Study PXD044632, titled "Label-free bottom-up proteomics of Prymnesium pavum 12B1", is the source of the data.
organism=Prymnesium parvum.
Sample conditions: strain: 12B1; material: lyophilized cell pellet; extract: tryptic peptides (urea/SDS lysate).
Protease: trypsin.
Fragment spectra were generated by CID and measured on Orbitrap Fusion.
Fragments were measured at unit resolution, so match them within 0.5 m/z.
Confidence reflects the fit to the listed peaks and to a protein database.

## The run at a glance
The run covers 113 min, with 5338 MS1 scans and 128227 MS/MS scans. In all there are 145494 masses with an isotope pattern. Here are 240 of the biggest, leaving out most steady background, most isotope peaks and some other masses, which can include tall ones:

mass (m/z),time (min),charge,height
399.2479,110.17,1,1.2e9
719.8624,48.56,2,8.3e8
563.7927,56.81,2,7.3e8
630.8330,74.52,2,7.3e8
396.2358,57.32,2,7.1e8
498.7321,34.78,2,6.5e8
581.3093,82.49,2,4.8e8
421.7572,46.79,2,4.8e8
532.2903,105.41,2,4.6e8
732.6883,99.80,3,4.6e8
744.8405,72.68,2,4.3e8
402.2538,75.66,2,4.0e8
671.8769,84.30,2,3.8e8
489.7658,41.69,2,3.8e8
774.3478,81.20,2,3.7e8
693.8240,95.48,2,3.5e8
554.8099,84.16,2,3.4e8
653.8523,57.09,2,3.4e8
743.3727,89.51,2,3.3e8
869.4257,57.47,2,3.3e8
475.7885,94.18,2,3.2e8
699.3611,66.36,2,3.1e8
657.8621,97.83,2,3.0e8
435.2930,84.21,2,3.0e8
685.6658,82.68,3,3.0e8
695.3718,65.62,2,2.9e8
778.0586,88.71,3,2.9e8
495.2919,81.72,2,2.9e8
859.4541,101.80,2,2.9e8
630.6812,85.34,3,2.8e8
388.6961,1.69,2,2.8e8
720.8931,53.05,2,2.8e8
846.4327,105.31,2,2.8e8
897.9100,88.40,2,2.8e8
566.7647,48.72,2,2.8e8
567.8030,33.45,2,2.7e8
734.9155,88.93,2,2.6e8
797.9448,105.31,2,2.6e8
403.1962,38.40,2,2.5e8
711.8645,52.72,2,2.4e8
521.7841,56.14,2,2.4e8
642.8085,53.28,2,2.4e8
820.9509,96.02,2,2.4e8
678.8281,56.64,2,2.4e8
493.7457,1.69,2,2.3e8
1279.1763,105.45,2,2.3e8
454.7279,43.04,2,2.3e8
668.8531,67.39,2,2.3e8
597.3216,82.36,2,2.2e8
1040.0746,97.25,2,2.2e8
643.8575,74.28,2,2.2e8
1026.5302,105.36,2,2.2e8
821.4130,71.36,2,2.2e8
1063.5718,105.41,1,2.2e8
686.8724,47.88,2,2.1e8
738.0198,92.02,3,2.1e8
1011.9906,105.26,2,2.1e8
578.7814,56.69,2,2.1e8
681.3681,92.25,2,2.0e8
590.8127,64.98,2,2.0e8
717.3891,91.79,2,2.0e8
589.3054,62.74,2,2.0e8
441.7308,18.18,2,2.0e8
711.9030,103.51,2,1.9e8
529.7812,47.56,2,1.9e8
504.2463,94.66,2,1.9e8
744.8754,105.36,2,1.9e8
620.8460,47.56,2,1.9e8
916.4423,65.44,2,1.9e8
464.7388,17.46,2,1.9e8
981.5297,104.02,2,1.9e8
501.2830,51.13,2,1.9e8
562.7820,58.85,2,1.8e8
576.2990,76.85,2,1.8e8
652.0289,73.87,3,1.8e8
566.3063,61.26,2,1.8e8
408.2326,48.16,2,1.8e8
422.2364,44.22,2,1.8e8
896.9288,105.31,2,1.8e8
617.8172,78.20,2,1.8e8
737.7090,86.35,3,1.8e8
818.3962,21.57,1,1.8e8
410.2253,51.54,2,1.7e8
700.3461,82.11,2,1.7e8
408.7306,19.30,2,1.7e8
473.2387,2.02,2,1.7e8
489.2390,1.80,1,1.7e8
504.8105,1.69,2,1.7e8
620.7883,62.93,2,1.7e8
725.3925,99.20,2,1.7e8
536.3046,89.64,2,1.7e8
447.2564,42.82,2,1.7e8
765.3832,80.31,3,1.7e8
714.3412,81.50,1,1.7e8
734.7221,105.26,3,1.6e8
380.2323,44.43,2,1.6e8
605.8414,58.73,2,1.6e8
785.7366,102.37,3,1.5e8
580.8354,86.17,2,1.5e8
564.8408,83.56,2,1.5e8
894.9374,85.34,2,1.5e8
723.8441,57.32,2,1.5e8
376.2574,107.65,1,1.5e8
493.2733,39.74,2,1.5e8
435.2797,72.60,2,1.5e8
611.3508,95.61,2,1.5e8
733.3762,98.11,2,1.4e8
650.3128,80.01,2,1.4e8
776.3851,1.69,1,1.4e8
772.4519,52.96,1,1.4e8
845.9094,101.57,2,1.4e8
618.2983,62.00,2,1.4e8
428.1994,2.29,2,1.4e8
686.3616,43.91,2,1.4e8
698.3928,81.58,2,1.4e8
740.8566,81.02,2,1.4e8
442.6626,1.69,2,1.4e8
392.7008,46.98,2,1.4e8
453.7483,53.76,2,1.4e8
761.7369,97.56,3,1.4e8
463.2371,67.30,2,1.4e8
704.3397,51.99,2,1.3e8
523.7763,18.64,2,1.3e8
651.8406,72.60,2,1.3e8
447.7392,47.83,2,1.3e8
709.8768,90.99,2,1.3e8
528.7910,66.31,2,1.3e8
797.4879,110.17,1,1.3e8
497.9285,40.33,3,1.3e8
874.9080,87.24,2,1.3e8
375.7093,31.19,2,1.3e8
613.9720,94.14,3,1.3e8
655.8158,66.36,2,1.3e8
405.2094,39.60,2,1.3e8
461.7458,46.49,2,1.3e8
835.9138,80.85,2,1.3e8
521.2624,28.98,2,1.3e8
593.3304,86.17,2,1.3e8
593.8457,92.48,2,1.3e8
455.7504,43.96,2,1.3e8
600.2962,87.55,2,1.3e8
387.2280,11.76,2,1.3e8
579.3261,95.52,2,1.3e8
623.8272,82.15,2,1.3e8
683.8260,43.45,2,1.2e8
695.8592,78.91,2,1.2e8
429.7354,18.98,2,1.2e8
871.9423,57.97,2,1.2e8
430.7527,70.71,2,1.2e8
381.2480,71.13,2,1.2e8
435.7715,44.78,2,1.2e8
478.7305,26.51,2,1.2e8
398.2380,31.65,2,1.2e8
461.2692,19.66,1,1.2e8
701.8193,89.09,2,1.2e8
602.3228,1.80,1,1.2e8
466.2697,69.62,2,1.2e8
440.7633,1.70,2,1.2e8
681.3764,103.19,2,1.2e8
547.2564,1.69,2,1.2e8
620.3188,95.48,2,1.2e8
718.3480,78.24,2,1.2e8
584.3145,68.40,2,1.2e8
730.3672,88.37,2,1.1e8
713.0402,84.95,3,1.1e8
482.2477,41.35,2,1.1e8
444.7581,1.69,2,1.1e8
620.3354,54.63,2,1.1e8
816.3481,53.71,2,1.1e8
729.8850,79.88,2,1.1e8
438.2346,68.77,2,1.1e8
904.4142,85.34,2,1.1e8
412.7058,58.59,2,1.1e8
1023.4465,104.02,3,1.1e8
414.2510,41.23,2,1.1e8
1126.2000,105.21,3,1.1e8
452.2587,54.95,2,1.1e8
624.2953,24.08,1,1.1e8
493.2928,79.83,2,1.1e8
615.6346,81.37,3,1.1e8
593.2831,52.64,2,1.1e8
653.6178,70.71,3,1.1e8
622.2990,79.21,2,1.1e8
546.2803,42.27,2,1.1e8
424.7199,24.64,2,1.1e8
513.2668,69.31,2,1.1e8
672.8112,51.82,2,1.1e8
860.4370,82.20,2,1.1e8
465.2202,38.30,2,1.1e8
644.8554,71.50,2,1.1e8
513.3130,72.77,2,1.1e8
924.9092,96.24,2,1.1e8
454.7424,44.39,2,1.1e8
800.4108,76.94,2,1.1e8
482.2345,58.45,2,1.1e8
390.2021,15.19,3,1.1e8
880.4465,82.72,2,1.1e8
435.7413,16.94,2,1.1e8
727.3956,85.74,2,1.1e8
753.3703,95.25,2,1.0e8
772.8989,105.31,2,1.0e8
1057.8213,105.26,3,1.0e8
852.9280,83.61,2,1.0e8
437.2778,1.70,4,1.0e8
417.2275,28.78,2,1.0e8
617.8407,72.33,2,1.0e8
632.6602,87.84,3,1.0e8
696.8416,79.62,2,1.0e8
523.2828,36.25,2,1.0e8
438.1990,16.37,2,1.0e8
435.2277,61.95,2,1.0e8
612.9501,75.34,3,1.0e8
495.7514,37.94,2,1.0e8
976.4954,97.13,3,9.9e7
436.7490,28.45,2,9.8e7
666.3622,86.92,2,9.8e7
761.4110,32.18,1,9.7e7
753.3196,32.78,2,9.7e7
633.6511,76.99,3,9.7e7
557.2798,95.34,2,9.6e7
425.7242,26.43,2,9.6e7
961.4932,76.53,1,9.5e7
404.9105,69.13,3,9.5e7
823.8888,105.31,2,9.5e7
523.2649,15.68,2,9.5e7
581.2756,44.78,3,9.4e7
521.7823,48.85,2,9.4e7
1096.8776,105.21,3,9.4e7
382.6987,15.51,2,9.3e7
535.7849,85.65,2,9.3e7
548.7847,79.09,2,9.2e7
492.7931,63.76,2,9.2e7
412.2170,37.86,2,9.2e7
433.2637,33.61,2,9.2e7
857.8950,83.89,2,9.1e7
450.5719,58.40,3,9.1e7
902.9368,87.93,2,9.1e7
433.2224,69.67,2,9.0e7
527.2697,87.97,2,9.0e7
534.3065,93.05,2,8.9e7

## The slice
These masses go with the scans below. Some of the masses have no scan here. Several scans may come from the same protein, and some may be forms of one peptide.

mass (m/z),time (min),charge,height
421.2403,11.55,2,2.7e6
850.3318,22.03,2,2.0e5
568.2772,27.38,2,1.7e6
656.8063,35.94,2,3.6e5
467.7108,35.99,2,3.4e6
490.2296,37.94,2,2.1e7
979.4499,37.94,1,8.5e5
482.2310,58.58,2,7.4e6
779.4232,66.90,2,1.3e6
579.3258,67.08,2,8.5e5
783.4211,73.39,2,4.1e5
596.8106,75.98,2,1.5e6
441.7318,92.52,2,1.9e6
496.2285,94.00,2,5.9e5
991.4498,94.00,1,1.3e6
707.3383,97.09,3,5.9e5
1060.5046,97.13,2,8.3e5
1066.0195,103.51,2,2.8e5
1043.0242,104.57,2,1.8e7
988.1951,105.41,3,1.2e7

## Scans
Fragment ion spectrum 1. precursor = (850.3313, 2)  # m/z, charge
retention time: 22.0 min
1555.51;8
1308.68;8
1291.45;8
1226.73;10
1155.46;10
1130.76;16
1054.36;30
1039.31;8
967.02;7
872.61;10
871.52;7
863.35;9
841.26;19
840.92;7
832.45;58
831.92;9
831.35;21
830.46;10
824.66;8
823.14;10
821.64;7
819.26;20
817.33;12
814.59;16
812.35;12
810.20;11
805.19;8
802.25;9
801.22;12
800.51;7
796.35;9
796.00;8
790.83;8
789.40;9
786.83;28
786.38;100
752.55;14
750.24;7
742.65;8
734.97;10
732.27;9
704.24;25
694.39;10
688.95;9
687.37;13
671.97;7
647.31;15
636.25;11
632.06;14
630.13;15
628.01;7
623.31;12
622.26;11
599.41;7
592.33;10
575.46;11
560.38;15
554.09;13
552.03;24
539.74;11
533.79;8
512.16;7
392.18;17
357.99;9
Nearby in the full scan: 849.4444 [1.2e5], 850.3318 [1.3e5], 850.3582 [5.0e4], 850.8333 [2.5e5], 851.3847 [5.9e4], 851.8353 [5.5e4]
Sequences that fit:
1. AETGDATSDGTAAC(+57.02)GC(+57.02)R (99%)
Protein: Phosphoinositide phospholipase C (AB1Y20_021085, A0AB34JHS9)
Marked peaks:
ion	m/z
y3	392.18
y4	552.03
y5	623.31
y6	694.39
y15++	750.24
precursor-H2O++	841.26
y10	1054.36
y11	1155.46
b14-NH3	1291.45
b14	1308.68

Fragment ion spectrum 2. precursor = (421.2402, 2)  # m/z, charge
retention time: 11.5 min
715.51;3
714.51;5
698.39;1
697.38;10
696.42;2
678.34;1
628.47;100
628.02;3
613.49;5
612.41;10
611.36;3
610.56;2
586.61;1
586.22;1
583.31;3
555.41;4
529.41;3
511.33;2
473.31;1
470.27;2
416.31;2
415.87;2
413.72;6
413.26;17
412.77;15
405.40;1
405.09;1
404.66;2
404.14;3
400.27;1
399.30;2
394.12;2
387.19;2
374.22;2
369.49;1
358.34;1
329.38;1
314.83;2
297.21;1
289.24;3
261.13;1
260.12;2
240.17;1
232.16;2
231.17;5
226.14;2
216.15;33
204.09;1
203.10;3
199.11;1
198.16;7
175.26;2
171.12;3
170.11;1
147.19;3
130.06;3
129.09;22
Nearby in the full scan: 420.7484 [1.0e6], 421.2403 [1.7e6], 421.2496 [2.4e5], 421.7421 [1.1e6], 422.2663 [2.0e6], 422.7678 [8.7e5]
Sequences that fit: unknown

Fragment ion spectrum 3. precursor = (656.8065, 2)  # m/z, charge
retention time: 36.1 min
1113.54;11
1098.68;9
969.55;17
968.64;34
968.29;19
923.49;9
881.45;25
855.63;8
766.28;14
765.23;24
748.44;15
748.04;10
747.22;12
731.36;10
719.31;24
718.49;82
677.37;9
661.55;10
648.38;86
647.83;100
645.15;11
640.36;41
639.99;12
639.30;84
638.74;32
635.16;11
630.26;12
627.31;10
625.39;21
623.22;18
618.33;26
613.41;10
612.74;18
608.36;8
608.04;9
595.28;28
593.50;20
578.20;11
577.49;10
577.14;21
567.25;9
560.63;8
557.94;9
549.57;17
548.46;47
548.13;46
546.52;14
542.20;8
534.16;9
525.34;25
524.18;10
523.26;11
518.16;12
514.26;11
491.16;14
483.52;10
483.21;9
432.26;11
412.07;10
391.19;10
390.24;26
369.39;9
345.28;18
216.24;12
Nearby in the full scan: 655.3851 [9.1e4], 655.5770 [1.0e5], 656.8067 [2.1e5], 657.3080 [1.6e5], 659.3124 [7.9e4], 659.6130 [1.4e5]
Sequences that fit:
1. TNESYGLGTSQR (99%)
Protein: Uncharacterized protein (AB1Y20_000095, A0AB34K8Z5)
Marked peaks:
ion	m/z
b2	216.24
b3	345.28
y3	390.24
y3 isotope	391.19
b4	432.26
y4	491.16
y5	548.46
y5 isotope	549.57
a5	567.25
b5-H2O	577.14
b5	595.28
precursor-H2O++	647.83
y6	661.55
y7	718.49
y7 isotope	719.31
b7-NH3	748.44
b7	765.23
b7 isotope	766.28
y8	881.45
b9	923.49
y9	968.64
y9 isotope	969.55

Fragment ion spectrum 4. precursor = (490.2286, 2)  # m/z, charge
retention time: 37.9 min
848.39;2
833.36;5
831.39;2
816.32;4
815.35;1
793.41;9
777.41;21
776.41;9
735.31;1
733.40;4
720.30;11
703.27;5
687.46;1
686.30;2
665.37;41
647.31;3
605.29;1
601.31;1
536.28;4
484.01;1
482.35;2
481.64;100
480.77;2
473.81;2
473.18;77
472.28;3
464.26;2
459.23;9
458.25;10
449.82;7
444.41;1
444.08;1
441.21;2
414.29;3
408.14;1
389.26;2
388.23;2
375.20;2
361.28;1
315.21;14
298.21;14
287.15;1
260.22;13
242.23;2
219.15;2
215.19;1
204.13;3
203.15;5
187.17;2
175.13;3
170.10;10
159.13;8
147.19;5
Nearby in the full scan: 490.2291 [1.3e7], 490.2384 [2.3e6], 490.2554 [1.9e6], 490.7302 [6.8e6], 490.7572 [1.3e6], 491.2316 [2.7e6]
Sequences that fit:
1. WQEM(+15.99)EIK (99%)
Protein: Uncharacterized protein (AB1Y20_014271, A0AB34IFR5)
Marked peaks:
ion	m/z
y1	147.19
y2	260.22
b2-NH3	298.21
b2	315.21
precursor-H2O++	481.64
y4	536.28
y5-H2O	647.31
y5	665.37
b5-NH3	703.27
b5	720.30
y6-NH3	776.41
y6	793.41
b6-NH3	816.32
b6	833.36

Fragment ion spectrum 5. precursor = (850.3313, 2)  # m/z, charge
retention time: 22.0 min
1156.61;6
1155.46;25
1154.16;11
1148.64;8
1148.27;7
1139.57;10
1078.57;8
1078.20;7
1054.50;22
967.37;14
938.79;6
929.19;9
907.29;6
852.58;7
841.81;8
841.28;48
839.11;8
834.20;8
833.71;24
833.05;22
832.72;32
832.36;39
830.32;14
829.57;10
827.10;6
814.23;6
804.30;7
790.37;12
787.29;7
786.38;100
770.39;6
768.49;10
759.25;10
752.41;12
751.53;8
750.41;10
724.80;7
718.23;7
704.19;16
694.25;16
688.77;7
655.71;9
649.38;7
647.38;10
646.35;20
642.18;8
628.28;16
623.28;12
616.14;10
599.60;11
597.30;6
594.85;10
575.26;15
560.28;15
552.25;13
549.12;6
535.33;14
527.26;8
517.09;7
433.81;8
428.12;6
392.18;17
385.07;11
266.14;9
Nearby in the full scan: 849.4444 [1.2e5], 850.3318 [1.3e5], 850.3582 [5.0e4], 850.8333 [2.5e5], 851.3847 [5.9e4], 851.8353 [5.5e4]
Same precursor as scan 1 and at about the same time. The peaks in common include scan 1's y3, y4, y5, y6, y10, y11 and y15++.
Sequences that fit:
1. AETGDATSDGTAAC(+57.02)GC(+57.02)R (99%)
Protein: Phosphoinositide phospholipase C (AB1Y20_021085, A0AB34JHS9)
Marked peaks:
ion	m/z
y3	392.18
b6-H2O	527.26
y4	552.25
y5	623.28
b7-H2O	628.28
b7	646.35
b7 isotope	647.38
y6	694.25
y15++	750.41
b9-H2O	830.32
precursor-H2O++	841.28
y9	967.37
y10	1054.50
b13	1148.64
y11	1155.46
y11 isotope	1156.61

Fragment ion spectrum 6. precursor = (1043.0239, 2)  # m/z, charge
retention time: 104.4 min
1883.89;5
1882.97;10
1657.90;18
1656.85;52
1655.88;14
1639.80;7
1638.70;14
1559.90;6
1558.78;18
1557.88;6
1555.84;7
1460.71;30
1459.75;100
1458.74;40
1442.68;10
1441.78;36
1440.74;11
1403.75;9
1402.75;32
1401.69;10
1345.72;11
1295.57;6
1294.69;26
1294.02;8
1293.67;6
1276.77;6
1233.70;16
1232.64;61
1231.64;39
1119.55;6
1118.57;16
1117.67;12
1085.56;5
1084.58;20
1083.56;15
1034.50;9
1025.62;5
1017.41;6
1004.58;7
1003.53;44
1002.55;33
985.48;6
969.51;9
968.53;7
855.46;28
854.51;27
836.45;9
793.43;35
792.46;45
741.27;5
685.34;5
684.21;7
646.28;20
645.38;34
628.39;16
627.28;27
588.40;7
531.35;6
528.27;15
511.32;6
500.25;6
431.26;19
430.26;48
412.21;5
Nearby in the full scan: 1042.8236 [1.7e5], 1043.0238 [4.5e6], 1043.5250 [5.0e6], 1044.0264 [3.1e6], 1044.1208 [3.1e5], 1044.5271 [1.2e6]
Sequences that fit:
1. DALGGDVLPMEDELTLLQR (45%)
Protein: Uncharacterized protein (AB1Y20_012222, A0AB34IRI4), if the peptide is right
Marked peaks:
ion	m/z
b8	741.27
y14++	836.45
y7-H2O	854.51
y7-NH3	855.46
b10	969.51
y18++	985.48
y12-NH3	1440.74
a18	1882.97

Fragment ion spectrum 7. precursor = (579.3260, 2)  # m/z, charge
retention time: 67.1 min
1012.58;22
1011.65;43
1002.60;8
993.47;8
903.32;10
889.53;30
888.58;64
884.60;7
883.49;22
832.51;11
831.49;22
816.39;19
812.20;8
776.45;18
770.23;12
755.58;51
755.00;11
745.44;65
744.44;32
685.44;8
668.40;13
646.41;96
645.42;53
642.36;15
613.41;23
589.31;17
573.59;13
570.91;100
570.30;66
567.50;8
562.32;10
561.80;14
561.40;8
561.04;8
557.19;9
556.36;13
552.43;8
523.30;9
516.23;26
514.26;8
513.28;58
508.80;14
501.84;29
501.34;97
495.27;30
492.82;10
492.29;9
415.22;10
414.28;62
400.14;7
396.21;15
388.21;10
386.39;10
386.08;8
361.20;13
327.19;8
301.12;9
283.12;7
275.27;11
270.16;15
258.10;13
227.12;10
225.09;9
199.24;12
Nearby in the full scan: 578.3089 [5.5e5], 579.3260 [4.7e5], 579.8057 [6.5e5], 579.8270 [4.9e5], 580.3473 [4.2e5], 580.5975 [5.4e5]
Sequences that fit:
1. GVLGSVEQLQK (99%)
Protein: WD repeat-containing protein 92 (AB1Y20_009939, A0AB34K6U4)
Marked peaks:
ion	m/z
b3	270.16
y2	275.27
b4	327.19
y3	388.21
b5-H2O	396.21
b5	414.28
b5 isotope	415.22
b6-H2O	495.27
y9++	501.34
b6	513.28
b6 isotope	514.26
y4	516.23
precursor-H2O++	570.30
b7	642.36
y5	645.42
y6	744.44
y7	831.49
y7 isotope	832.51
b9	883.49
b9 isotope	884.60
y8	888.58
y8 isotope	889.53
b10-H2O	993.47
b10	1011.65
b10 isotope	1012.58

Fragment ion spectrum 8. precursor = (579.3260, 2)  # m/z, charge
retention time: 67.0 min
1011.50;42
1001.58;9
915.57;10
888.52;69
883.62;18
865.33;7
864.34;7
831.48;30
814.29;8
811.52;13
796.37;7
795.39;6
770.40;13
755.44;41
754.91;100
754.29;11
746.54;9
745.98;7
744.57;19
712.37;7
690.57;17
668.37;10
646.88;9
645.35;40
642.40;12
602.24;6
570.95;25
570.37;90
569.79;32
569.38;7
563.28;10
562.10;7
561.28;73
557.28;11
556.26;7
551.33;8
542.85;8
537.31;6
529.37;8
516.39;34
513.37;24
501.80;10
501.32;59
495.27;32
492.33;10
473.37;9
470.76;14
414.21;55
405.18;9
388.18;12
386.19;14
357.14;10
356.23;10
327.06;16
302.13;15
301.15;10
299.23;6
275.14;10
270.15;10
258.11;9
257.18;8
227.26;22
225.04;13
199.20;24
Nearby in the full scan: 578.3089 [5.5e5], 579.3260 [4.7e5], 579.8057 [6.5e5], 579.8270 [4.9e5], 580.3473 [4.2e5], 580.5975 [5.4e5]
Same precursor as scan 7 and at about the same time. Shared peaks include scan 7's y2, y3, y4, y5, y6, y7, y8 and y9++.
Sequences that fit:
1. GVLGSVEQLQK (99%)
Protein: WD repeat-containing protein 92 (AB1Y20_009939, A0AB34K6U4)
Marked peaks:
ion	m/z
y2-H2O	257.18
b3	270.15
y2	275.14
a4	299.23
y3	388.18
b5	414.21
b6-H2O	495.27
y9++	501.32
b6	513.37
y4	516.39
precursor-H2O++	570.37
b7	642.40
y5	645.35
y6	744.57
b8	770.40
y7	831.48
b9	883.62
y8	888.52
y9	1001.58
b10	1011.50

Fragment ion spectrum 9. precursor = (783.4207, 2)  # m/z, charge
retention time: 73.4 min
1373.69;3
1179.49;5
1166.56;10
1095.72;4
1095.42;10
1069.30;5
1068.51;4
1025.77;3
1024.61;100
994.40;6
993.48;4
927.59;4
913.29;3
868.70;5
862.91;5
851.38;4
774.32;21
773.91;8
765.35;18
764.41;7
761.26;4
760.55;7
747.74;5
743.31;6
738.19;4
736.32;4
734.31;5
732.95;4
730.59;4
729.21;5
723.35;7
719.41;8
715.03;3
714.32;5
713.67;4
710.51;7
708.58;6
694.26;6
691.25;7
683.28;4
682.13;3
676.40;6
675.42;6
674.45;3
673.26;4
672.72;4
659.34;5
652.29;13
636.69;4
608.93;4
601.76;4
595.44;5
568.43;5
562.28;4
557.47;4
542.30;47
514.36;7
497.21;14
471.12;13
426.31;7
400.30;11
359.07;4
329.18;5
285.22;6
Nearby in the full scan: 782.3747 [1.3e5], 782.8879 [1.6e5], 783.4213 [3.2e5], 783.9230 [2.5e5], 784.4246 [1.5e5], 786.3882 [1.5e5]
Sequences that fit:
1. WAAAAAPAASPVVEVR (99%)
Protein: Microbial-type PARG catalytic domain-containing protein (AB1Y20_011273, A0AB34IM40)
Marked peaks:
ion	m/z
b3	329.18
b4	400.30
b5	471.12
a6	514.36
b6	542.30
b8	710.51
precursor-H2O++	774.32
y9	927.59
y10	1024.61
y10 isotope	1025.77
y11	1095.42
y12	1166.56
b15-H2O	1373.69

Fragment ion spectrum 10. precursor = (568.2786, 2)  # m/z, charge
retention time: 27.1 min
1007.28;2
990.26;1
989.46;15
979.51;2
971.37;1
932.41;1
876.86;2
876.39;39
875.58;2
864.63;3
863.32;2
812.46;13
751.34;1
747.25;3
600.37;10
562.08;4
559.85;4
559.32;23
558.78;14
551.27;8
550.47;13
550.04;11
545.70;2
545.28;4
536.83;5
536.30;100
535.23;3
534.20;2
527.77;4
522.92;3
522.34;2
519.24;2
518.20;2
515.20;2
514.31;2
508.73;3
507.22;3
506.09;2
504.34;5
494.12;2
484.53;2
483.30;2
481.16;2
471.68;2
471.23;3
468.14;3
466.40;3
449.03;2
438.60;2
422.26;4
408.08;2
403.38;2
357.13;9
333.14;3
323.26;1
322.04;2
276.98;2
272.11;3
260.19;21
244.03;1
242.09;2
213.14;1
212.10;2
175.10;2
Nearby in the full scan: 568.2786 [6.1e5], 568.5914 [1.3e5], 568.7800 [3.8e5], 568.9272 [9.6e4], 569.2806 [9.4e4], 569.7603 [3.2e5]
Compared with scan 4, this peptide measures about 156.10 Da heavier. Recurring here: that scan's y2 and y4. Moved by the same mass: that scan's b2 to 471.23 (b3 here), b5 to 876.39 (b6 here), b6 to 989.46 (b7 here).
Sequences that fit:
1. RWQEM(+15.99)EIK (99%)
Protein: Uncharacterized protein (AB1Y20_014271, A0AB34IFR5)
Marked peaks:
ion	m/z
y2	260.19
y5++	333.14
b3	471.23
y4-H2O	518.20
y4	536.30
precursor-H2O++	559.32
b4	600.37
b5	747.25
b6	876.39
y7	979.51
b7	989.46

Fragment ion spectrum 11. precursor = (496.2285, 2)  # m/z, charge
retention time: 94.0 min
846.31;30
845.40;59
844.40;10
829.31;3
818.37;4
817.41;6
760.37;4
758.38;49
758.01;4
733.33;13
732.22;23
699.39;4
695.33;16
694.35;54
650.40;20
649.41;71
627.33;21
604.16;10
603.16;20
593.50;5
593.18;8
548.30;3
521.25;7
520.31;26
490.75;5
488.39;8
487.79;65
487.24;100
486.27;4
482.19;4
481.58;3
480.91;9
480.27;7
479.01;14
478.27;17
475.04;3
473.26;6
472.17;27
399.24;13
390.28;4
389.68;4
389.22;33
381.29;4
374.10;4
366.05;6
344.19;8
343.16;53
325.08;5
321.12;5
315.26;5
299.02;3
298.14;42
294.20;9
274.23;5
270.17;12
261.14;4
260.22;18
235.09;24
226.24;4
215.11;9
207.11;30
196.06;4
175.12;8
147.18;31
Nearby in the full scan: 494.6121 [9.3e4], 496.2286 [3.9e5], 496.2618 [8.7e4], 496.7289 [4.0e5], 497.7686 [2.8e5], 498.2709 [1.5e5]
Compared with scan 4, the neutral mass is about 12.00 Da heavier. Shared peaks include that scan's y1 and y2. Moved by the same mass: that scan's b5 to 732.22, b6 to 845.40.
Sequences that fit:
1. (+27.99)-WQEMEIK (90%)
Protein: Uncharacterized protein (AB1Y20_014271, A0AB34IFR5)
Marked peaks:
ion	m/z
y1	147.18
b1	215.11
y2	260.22
a2	315.26
b2	343.16
y3	389.22
b3	472.17
b3 isotope	473.26
precursor-H2O++	487.24
y4	520.31
y4 isotope	521.25
b4	603.16
b4 isotope	604.16
y5	649.41
y5 isotope	650.40
b5	732.22
b5 isotope	733.33
y6-NH3	760.37
a6	817.41
b6	845.40
b6 isotope	846.31

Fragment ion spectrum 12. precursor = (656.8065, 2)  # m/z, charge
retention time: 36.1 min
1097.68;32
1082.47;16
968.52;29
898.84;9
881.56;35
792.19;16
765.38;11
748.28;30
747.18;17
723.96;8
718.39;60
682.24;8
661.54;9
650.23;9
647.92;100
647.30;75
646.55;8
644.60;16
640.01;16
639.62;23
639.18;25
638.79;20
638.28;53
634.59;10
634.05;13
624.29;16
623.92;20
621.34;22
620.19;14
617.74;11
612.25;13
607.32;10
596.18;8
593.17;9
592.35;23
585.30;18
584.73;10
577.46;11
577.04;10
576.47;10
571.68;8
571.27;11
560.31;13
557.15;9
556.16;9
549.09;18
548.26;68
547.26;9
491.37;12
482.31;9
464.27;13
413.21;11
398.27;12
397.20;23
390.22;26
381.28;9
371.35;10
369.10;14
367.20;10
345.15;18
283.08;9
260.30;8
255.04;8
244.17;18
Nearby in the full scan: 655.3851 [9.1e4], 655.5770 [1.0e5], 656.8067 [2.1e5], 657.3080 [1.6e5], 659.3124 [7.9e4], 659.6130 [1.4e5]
The same precursor as scan 3 and at about the same time. The peaks in common include scan 3's b3, b7, y3, y4, y5, y7, y8 and y9.
Sequences that fit:
1. TNESYGLGTSQR (99%)
Protein: Uncharacterized protein (AB1Y20_000095, A0AB34K8Z5)
Marked peaks:
ion	m/z
b3	345.15
y3	390.22
y4	491.37
y5	548.26
y5 isotope	549.09
a6	624.29
precursor-H2O++	647.92
y7	718.39
b7-NH3	748.28
b7	765.38
y8	881.56
y9	968.52
y10	1097.68

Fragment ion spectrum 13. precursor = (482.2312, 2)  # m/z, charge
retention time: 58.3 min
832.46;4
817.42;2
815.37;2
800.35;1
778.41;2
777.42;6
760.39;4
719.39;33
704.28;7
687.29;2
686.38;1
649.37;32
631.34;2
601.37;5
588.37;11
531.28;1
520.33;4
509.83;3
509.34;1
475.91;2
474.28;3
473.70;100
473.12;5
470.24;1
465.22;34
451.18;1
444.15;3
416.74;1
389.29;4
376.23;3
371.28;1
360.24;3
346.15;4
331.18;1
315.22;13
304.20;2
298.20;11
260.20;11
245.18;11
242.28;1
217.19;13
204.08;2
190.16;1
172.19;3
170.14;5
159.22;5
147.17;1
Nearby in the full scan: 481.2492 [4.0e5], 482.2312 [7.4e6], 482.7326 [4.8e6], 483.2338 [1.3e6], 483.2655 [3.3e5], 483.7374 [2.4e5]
Relative to scan 4, this peptide measures about 15.99 Da lighter. Shared peaks include scan 4's b2, y1 and y2. Moved by the same mass: scan 4's b5 to 704.28, b6 to 817.42, y4 to 520.33, y5 to 649.37, y6 to 777.42.
Sequences that fit:
1. WQEMEIK (99%)
Protein: Uncharacterized protein (AB1Y20_014271, A0AB34IFR5)
Marked peaks:
ion	m/z
y1	147.17
y2	260.20
b2-NH3	298.20
b2	315.22
y3	389.29
b3	444.15
precursor-H2O++	473.70
y4	520.33
y5	649.37
b5-NH3	687.29
b5	704.28
y6-NH3	760.39
y6	777.42
y6 isotope	778.41
b6	817.42

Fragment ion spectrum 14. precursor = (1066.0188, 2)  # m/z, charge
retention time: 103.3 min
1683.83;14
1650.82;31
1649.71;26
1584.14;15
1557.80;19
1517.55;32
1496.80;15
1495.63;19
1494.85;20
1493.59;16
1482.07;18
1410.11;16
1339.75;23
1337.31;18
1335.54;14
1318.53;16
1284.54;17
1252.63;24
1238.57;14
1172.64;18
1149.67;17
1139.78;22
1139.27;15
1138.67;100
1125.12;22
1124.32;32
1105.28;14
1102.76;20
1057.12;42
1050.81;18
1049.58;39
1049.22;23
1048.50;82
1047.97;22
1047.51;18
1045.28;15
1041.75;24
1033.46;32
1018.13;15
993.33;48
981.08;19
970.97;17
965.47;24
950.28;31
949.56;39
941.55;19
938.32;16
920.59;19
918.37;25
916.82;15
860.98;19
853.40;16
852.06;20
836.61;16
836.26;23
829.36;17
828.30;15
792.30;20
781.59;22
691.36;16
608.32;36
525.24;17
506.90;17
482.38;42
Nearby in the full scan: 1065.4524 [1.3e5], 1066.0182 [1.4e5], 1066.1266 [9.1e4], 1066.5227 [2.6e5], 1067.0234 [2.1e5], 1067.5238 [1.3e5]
Sequences that fit:
1. C(+57.02)PC(+57.02)GVAFSNPPYSVIPPLR (90%)
Protein: Calcineurin-like phosphoesterase domain-containing protein (AB1Y20_015068, A0AB34JXC5)
Marked peaks:
ion	m/z
y4	482.38
y7	781.59
b7	792.30
b9	993.33
y9	1041.75
precursor-H2O++	1057.12
y10	1138.67
y11	1252.63
y12	1339.75
y14	1557.80
b15	1649.71
b15 isotope	1650.82

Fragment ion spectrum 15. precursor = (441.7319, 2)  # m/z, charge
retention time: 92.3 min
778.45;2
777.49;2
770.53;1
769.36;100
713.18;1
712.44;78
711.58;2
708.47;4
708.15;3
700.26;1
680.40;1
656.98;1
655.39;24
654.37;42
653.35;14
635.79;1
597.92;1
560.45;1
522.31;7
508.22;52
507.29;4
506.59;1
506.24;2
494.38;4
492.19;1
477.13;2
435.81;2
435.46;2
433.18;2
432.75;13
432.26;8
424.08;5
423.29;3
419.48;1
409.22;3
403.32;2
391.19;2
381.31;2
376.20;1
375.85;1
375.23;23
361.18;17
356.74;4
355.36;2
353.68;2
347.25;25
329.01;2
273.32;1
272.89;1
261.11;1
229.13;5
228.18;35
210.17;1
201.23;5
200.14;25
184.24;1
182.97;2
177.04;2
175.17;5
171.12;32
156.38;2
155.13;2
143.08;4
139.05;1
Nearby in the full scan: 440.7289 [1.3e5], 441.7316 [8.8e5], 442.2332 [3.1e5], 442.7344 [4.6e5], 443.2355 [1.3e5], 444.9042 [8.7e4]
Sequences that fit:
1. IGGFFWR (99%)
Protein: Calcineurin-like phosphoesterase domain-containing protein (AB1Y20_015068, A0AB34JXC5)
Marked peaks:
ion	m/z
a2	143.08
b2	171.12
y1	175.17
a3	200.14
b3	228.18
a4	347.25
y5++	356.74
y2	361.18
b4	375.23
precursor-H2O++	432.75
a5	494.38
y3	508.22
b5	522.31
y4	655.39
b6	708.47
y5	712.44
y6	769.36
y6 isotope	770.53

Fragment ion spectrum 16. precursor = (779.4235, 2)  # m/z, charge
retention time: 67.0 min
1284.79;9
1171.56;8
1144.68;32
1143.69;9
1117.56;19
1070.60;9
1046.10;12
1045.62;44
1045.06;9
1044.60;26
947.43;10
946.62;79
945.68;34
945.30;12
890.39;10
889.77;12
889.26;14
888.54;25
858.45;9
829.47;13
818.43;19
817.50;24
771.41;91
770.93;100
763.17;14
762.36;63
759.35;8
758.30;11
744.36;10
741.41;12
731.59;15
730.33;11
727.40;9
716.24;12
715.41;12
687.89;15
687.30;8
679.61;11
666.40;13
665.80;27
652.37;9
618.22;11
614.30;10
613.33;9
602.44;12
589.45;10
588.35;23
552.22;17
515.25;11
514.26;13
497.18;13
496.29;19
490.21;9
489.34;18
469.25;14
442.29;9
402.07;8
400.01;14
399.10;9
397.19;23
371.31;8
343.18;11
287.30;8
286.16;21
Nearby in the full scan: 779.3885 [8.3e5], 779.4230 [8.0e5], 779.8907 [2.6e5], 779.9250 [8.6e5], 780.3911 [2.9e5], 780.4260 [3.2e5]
Sequences that fit:
1. EVGEVVGASLNDIKK (99%)
Protein: Ubiquitin (AB1Y20_022482, A0AB34JJ48)
Marked peaks:
ion	m/z
b3	286.16
y3-NH3	371.31
b4-H2O	397.19
b5-H2O	496.29
b5	514.26
b6	613.33
b7-H2O	652.37
y6	730.33
b8	741.41
precursor-NH3++	771.41
y7	817.50
y8	888.54
y9	945.68
y10	1044.60
y11	1143.69

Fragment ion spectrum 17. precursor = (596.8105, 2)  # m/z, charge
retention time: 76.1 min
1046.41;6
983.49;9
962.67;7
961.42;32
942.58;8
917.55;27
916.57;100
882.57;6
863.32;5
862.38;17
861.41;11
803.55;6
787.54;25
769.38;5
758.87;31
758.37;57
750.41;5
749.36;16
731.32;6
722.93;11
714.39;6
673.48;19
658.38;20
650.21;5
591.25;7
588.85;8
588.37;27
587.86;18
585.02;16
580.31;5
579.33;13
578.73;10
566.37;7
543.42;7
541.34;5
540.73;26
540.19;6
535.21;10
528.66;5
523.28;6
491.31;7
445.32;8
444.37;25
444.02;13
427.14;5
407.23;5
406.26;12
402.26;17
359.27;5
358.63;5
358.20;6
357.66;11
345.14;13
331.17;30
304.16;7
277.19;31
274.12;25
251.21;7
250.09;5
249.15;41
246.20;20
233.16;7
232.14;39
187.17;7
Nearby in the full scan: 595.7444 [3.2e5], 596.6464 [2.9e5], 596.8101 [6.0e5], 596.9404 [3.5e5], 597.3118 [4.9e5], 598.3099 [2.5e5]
Sequences that fit:
1. YLEEDVLVGR (99%)
Protein: Protein ENHANCED DISEASE RESISTANCE 2 C-terminal domain-containing protein (AB1Y20_010815, A0AB34IRU1)
Marked peaks:
ion	m/z
y2	232.14
a2	249.15
b2	277.19
y3	331.17
b3	406.26
y4	444.37
y4 isotope	445.32
b4	535.21
y5	543.42
precursor-H2O++	587.86
b5	650.21
y6	658.38
b6-H2O	731.32
b6	749.36
b6 isotope	750.41
y7-H2O	769.38
y7	787.54
b7	862.38
b7 isotope	863.32
y8	916.57
y8 isotope	917.55
b8	961.42

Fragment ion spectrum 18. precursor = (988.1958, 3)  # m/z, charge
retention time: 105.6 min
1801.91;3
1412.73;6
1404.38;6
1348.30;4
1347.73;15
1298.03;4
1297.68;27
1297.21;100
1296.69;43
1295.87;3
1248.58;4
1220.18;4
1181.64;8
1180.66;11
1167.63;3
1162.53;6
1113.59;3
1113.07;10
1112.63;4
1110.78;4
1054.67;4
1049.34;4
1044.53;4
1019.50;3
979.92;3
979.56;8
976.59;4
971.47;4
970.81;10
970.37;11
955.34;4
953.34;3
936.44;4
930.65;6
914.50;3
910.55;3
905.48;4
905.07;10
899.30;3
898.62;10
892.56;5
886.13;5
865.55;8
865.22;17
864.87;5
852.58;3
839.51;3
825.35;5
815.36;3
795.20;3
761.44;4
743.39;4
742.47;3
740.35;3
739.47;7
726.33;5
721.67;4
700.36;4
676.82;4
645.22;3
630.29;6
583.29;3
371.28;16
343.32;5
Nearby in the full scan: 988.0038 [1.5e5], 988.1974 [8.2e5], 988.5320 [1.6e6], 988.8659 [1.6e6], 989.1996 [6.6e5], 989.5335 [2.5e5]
Sequences that fit:
1. GVITPGDVGTTRPLGVFDPLNLIGDDPVK (90%)
Protein: a variant or close relative of Uncharacterized protein (AB1Y20_014271, A0AB34IFR5)
Marked peaks:
ion	m/z
y3	343.32
b4	371.28
y6	630.29
b8	739.47
b8 isotope	740.35
y7	743.39
y8-NH3	839.51
y25+++	865.22
y26+++	898.62
y17++	905.07
y9	970.37
b22++	1110.78
y21++	1113.07
y11	1180.66
y11 isotope	1181.64
y12	1295.87
y25++	1296.69

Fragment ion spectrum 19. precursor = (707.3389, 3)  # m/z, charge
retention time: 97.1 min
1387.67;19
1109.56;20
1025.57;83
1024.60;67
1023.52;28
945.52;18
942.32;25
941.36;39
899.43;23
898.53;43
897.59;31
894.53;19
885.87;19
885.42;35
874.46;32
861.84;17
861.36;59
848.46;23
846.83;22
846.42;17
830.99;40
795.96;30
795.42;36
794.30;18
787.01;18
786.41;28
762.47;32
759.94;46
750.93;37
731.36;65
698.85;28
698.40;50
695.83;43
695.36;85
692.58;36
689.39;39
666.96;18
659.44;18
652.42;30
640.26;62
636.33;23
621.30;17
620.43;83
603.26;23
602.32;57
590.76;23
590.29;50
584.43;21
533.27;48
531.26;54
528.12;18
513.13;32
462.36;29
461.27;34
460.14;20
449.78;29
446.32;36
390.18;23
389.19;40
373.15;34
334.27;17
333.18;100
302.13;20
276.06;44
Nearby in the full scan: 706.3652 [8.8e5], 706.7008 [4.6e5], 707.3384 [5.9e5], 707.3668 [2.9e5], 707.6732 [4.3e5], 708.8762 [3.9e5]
Sequences that fit:
1. DDAASAAEPLPAYDLSSLGTR (99%)
Protein: Protein ENHANCED DISEASE RESISTANCE 2 C-terminal domain-containing protein (AB1Y20_010815, A0AB34IRU1)
Marked peaks:
ion	m/z
y2	276.06
b3	302.13
y3	333.18
b4	373.15
y4	446.32
b5	460.14
b6	531.26
y5	533.27
y11++	590.29
b7	602.32
b7 isotope	603.26
y6	620.43
y6 isotope	621.30
y13++	695.36
b8	731.36
b15++	750.93
y14++	759.94
b16++	794.30
y15++	795.42
y16++	830.99
y8	848.46
y17++	874.46
b18-H2O++	885.42
b18++	894.53
b10	941.36
b10 isotope	942.32
y19++	945.52
b12	1109.56
b14	1387.67

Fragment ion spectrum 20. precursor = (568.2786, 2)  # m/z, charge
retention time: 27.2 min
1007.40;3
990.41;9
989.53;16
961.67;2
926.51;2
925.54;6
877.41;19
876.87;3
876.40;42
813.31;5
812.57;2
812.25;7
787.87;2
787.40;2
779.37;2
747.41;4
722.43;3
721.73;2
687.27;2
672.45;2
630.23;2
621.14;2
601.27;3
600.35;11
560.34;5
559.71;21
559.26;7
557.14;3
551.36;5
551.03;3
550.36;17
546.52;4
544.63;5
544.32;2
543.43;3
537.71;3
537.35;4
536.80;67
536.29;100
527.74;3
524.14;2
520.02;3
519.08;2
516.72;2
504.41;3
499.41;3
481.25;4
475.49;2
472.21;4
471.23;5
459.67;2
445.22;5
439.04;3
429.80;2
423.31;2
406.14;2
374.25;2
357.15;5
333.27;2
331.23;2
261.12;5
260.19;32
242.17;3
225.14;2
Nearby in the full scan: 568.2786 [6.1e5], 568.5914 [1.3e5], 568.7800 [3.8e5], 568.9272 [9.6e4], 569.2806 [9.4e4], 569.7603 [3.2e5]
The same precursor as scan 10 and at about the same time. Shared peaks include scan 10's b3, b4, b5, b6, b7, y2 and y4.
Sequences that fit:
1. RWQEM(+15.99)EIK (95%)
Protein: Uncharacterized protein (AB1Y20_014271, A0AB34IFR5)
Marked peaks:
ion	m/z
y2-H2O	242.17
y2	260.19
b3	471.23
y4	536.29
b4	600.35
b4 isotope	601.27
b5	747.41
b6	876.40
b7	989.53
b7 isotope	990.41

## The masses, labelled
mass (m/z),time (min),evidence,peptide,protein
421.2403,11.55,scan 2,unknown,-
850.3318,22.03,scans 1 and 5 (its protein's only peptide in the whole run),AETGDATSDGTAAC(+57.02)GC(+57.02)R,Phosphoinositide phospholipase C (A0AB34JHS9) (rests on one peptide)
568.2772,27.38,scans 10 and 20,RWQEM(+15.99)EIK,Uncharacterized protein (A0AB34IFR5)
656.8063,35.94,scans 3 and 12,TNESYGLGTSQR,Uncharacterized protein (A0AB34K8Z5)
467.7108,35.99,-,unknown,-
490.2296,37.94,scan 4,WQEM(+15.99)EIK,Uncharacterized protein (A0AB34IFR5)
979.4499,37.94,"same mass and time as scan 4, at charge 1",WQEM(+15.99)EIK,Uncharacterized protein (A0AB34IFR5)
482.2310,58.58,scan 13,WQEMEIK,Uncharacterized protein (A0AB34IFR5)
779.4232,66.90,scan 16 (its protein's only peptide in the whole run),EVGEVVGASLNDIKK,Ubiquitin (A0AB34JJ48) (rests on one peptide)
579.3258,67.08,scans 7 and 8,GVLGSVEQLQK,WD repeat-containing protein 92 (A0AB34K6U4)
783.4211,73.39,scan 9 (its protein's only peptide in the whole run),WAAAAAPAASPVVEVR,Microbial-type PARG catalytic domain-containing protein (A0AB34IM40) (rests on one peptide)
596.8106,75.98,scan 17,YLEEDVLVGR,Protein ENHANCED DISEASE RESISTANCE 2 C-terminal domain-containing protein (A0AB34IRU1)
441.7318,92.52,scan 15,IGGFFWR,Calcineurin-like phosphoesterase domain-containing protein (A0AB34JXC5)
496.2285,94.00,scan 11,(+27.99)-WQEMEIK,Uncharacterized protein (A0AB34IFR5)
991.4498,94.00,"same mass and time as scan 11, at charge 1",(+27.99)-WQEMEIK,Uncharacterized protein (A0AB34IFR5)
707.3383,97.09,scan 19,DDAASAAEPLPAYDLSSLGTR,Protein ENHANCED DISEASE RESISTANCE 2 C-terminal domain-containing protein (A0AB34IRU1)
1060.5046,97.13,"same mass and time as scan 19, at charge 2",DDAASAAEPLPAYDLSSLGTR,Protein ENHANCED DISEASE RESISTANCE 2 C-terminal domain-containing protein (A0AB34IRU1)
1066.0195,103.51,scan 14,C(+57.02)PC(+57.02)GVAFSNPPYSVIPPLR,Calcineurin-like phosphoesterase domain-containing protein (A0AB34JXC5)
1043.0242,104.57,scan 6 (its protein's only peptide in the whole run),DALGGDVLPMEDELTLLQR (only a guess),"Uncharacterized protein (A0AB34IRI4), if the peptide is right (rests on one peptide)"
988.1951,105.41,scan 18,GVITPGDVGTTRPLGVFDPLNLIGDDPVK,a variant or close relative of Uncharacterized protein (A0AB34IFR5)

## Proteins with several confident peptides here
- Scans 4, 10, 11, 13, 18 and 20: 3 peptides of Uncharacterized protein (AB1Y20_014271, A0AB34IFR5) or of its close relatives.
- Scans 14 and 15: 2 peptides of Calcineurin-like phosphoesterase domain-containing protein (AB1Y20_015068, A0AB34JXC5). These scans cover residues 107-125 and 227-233 of its 582 residues.
- Scans 17 and 19: 2 peptides of Protein ENHANCED DISEASE RESISTANCE 2 C-terminal domain-containing protein (AB1Y20_010815, A0AB34IRU1). These scans cover residues 16-36 and 223-232 of its 293 residues.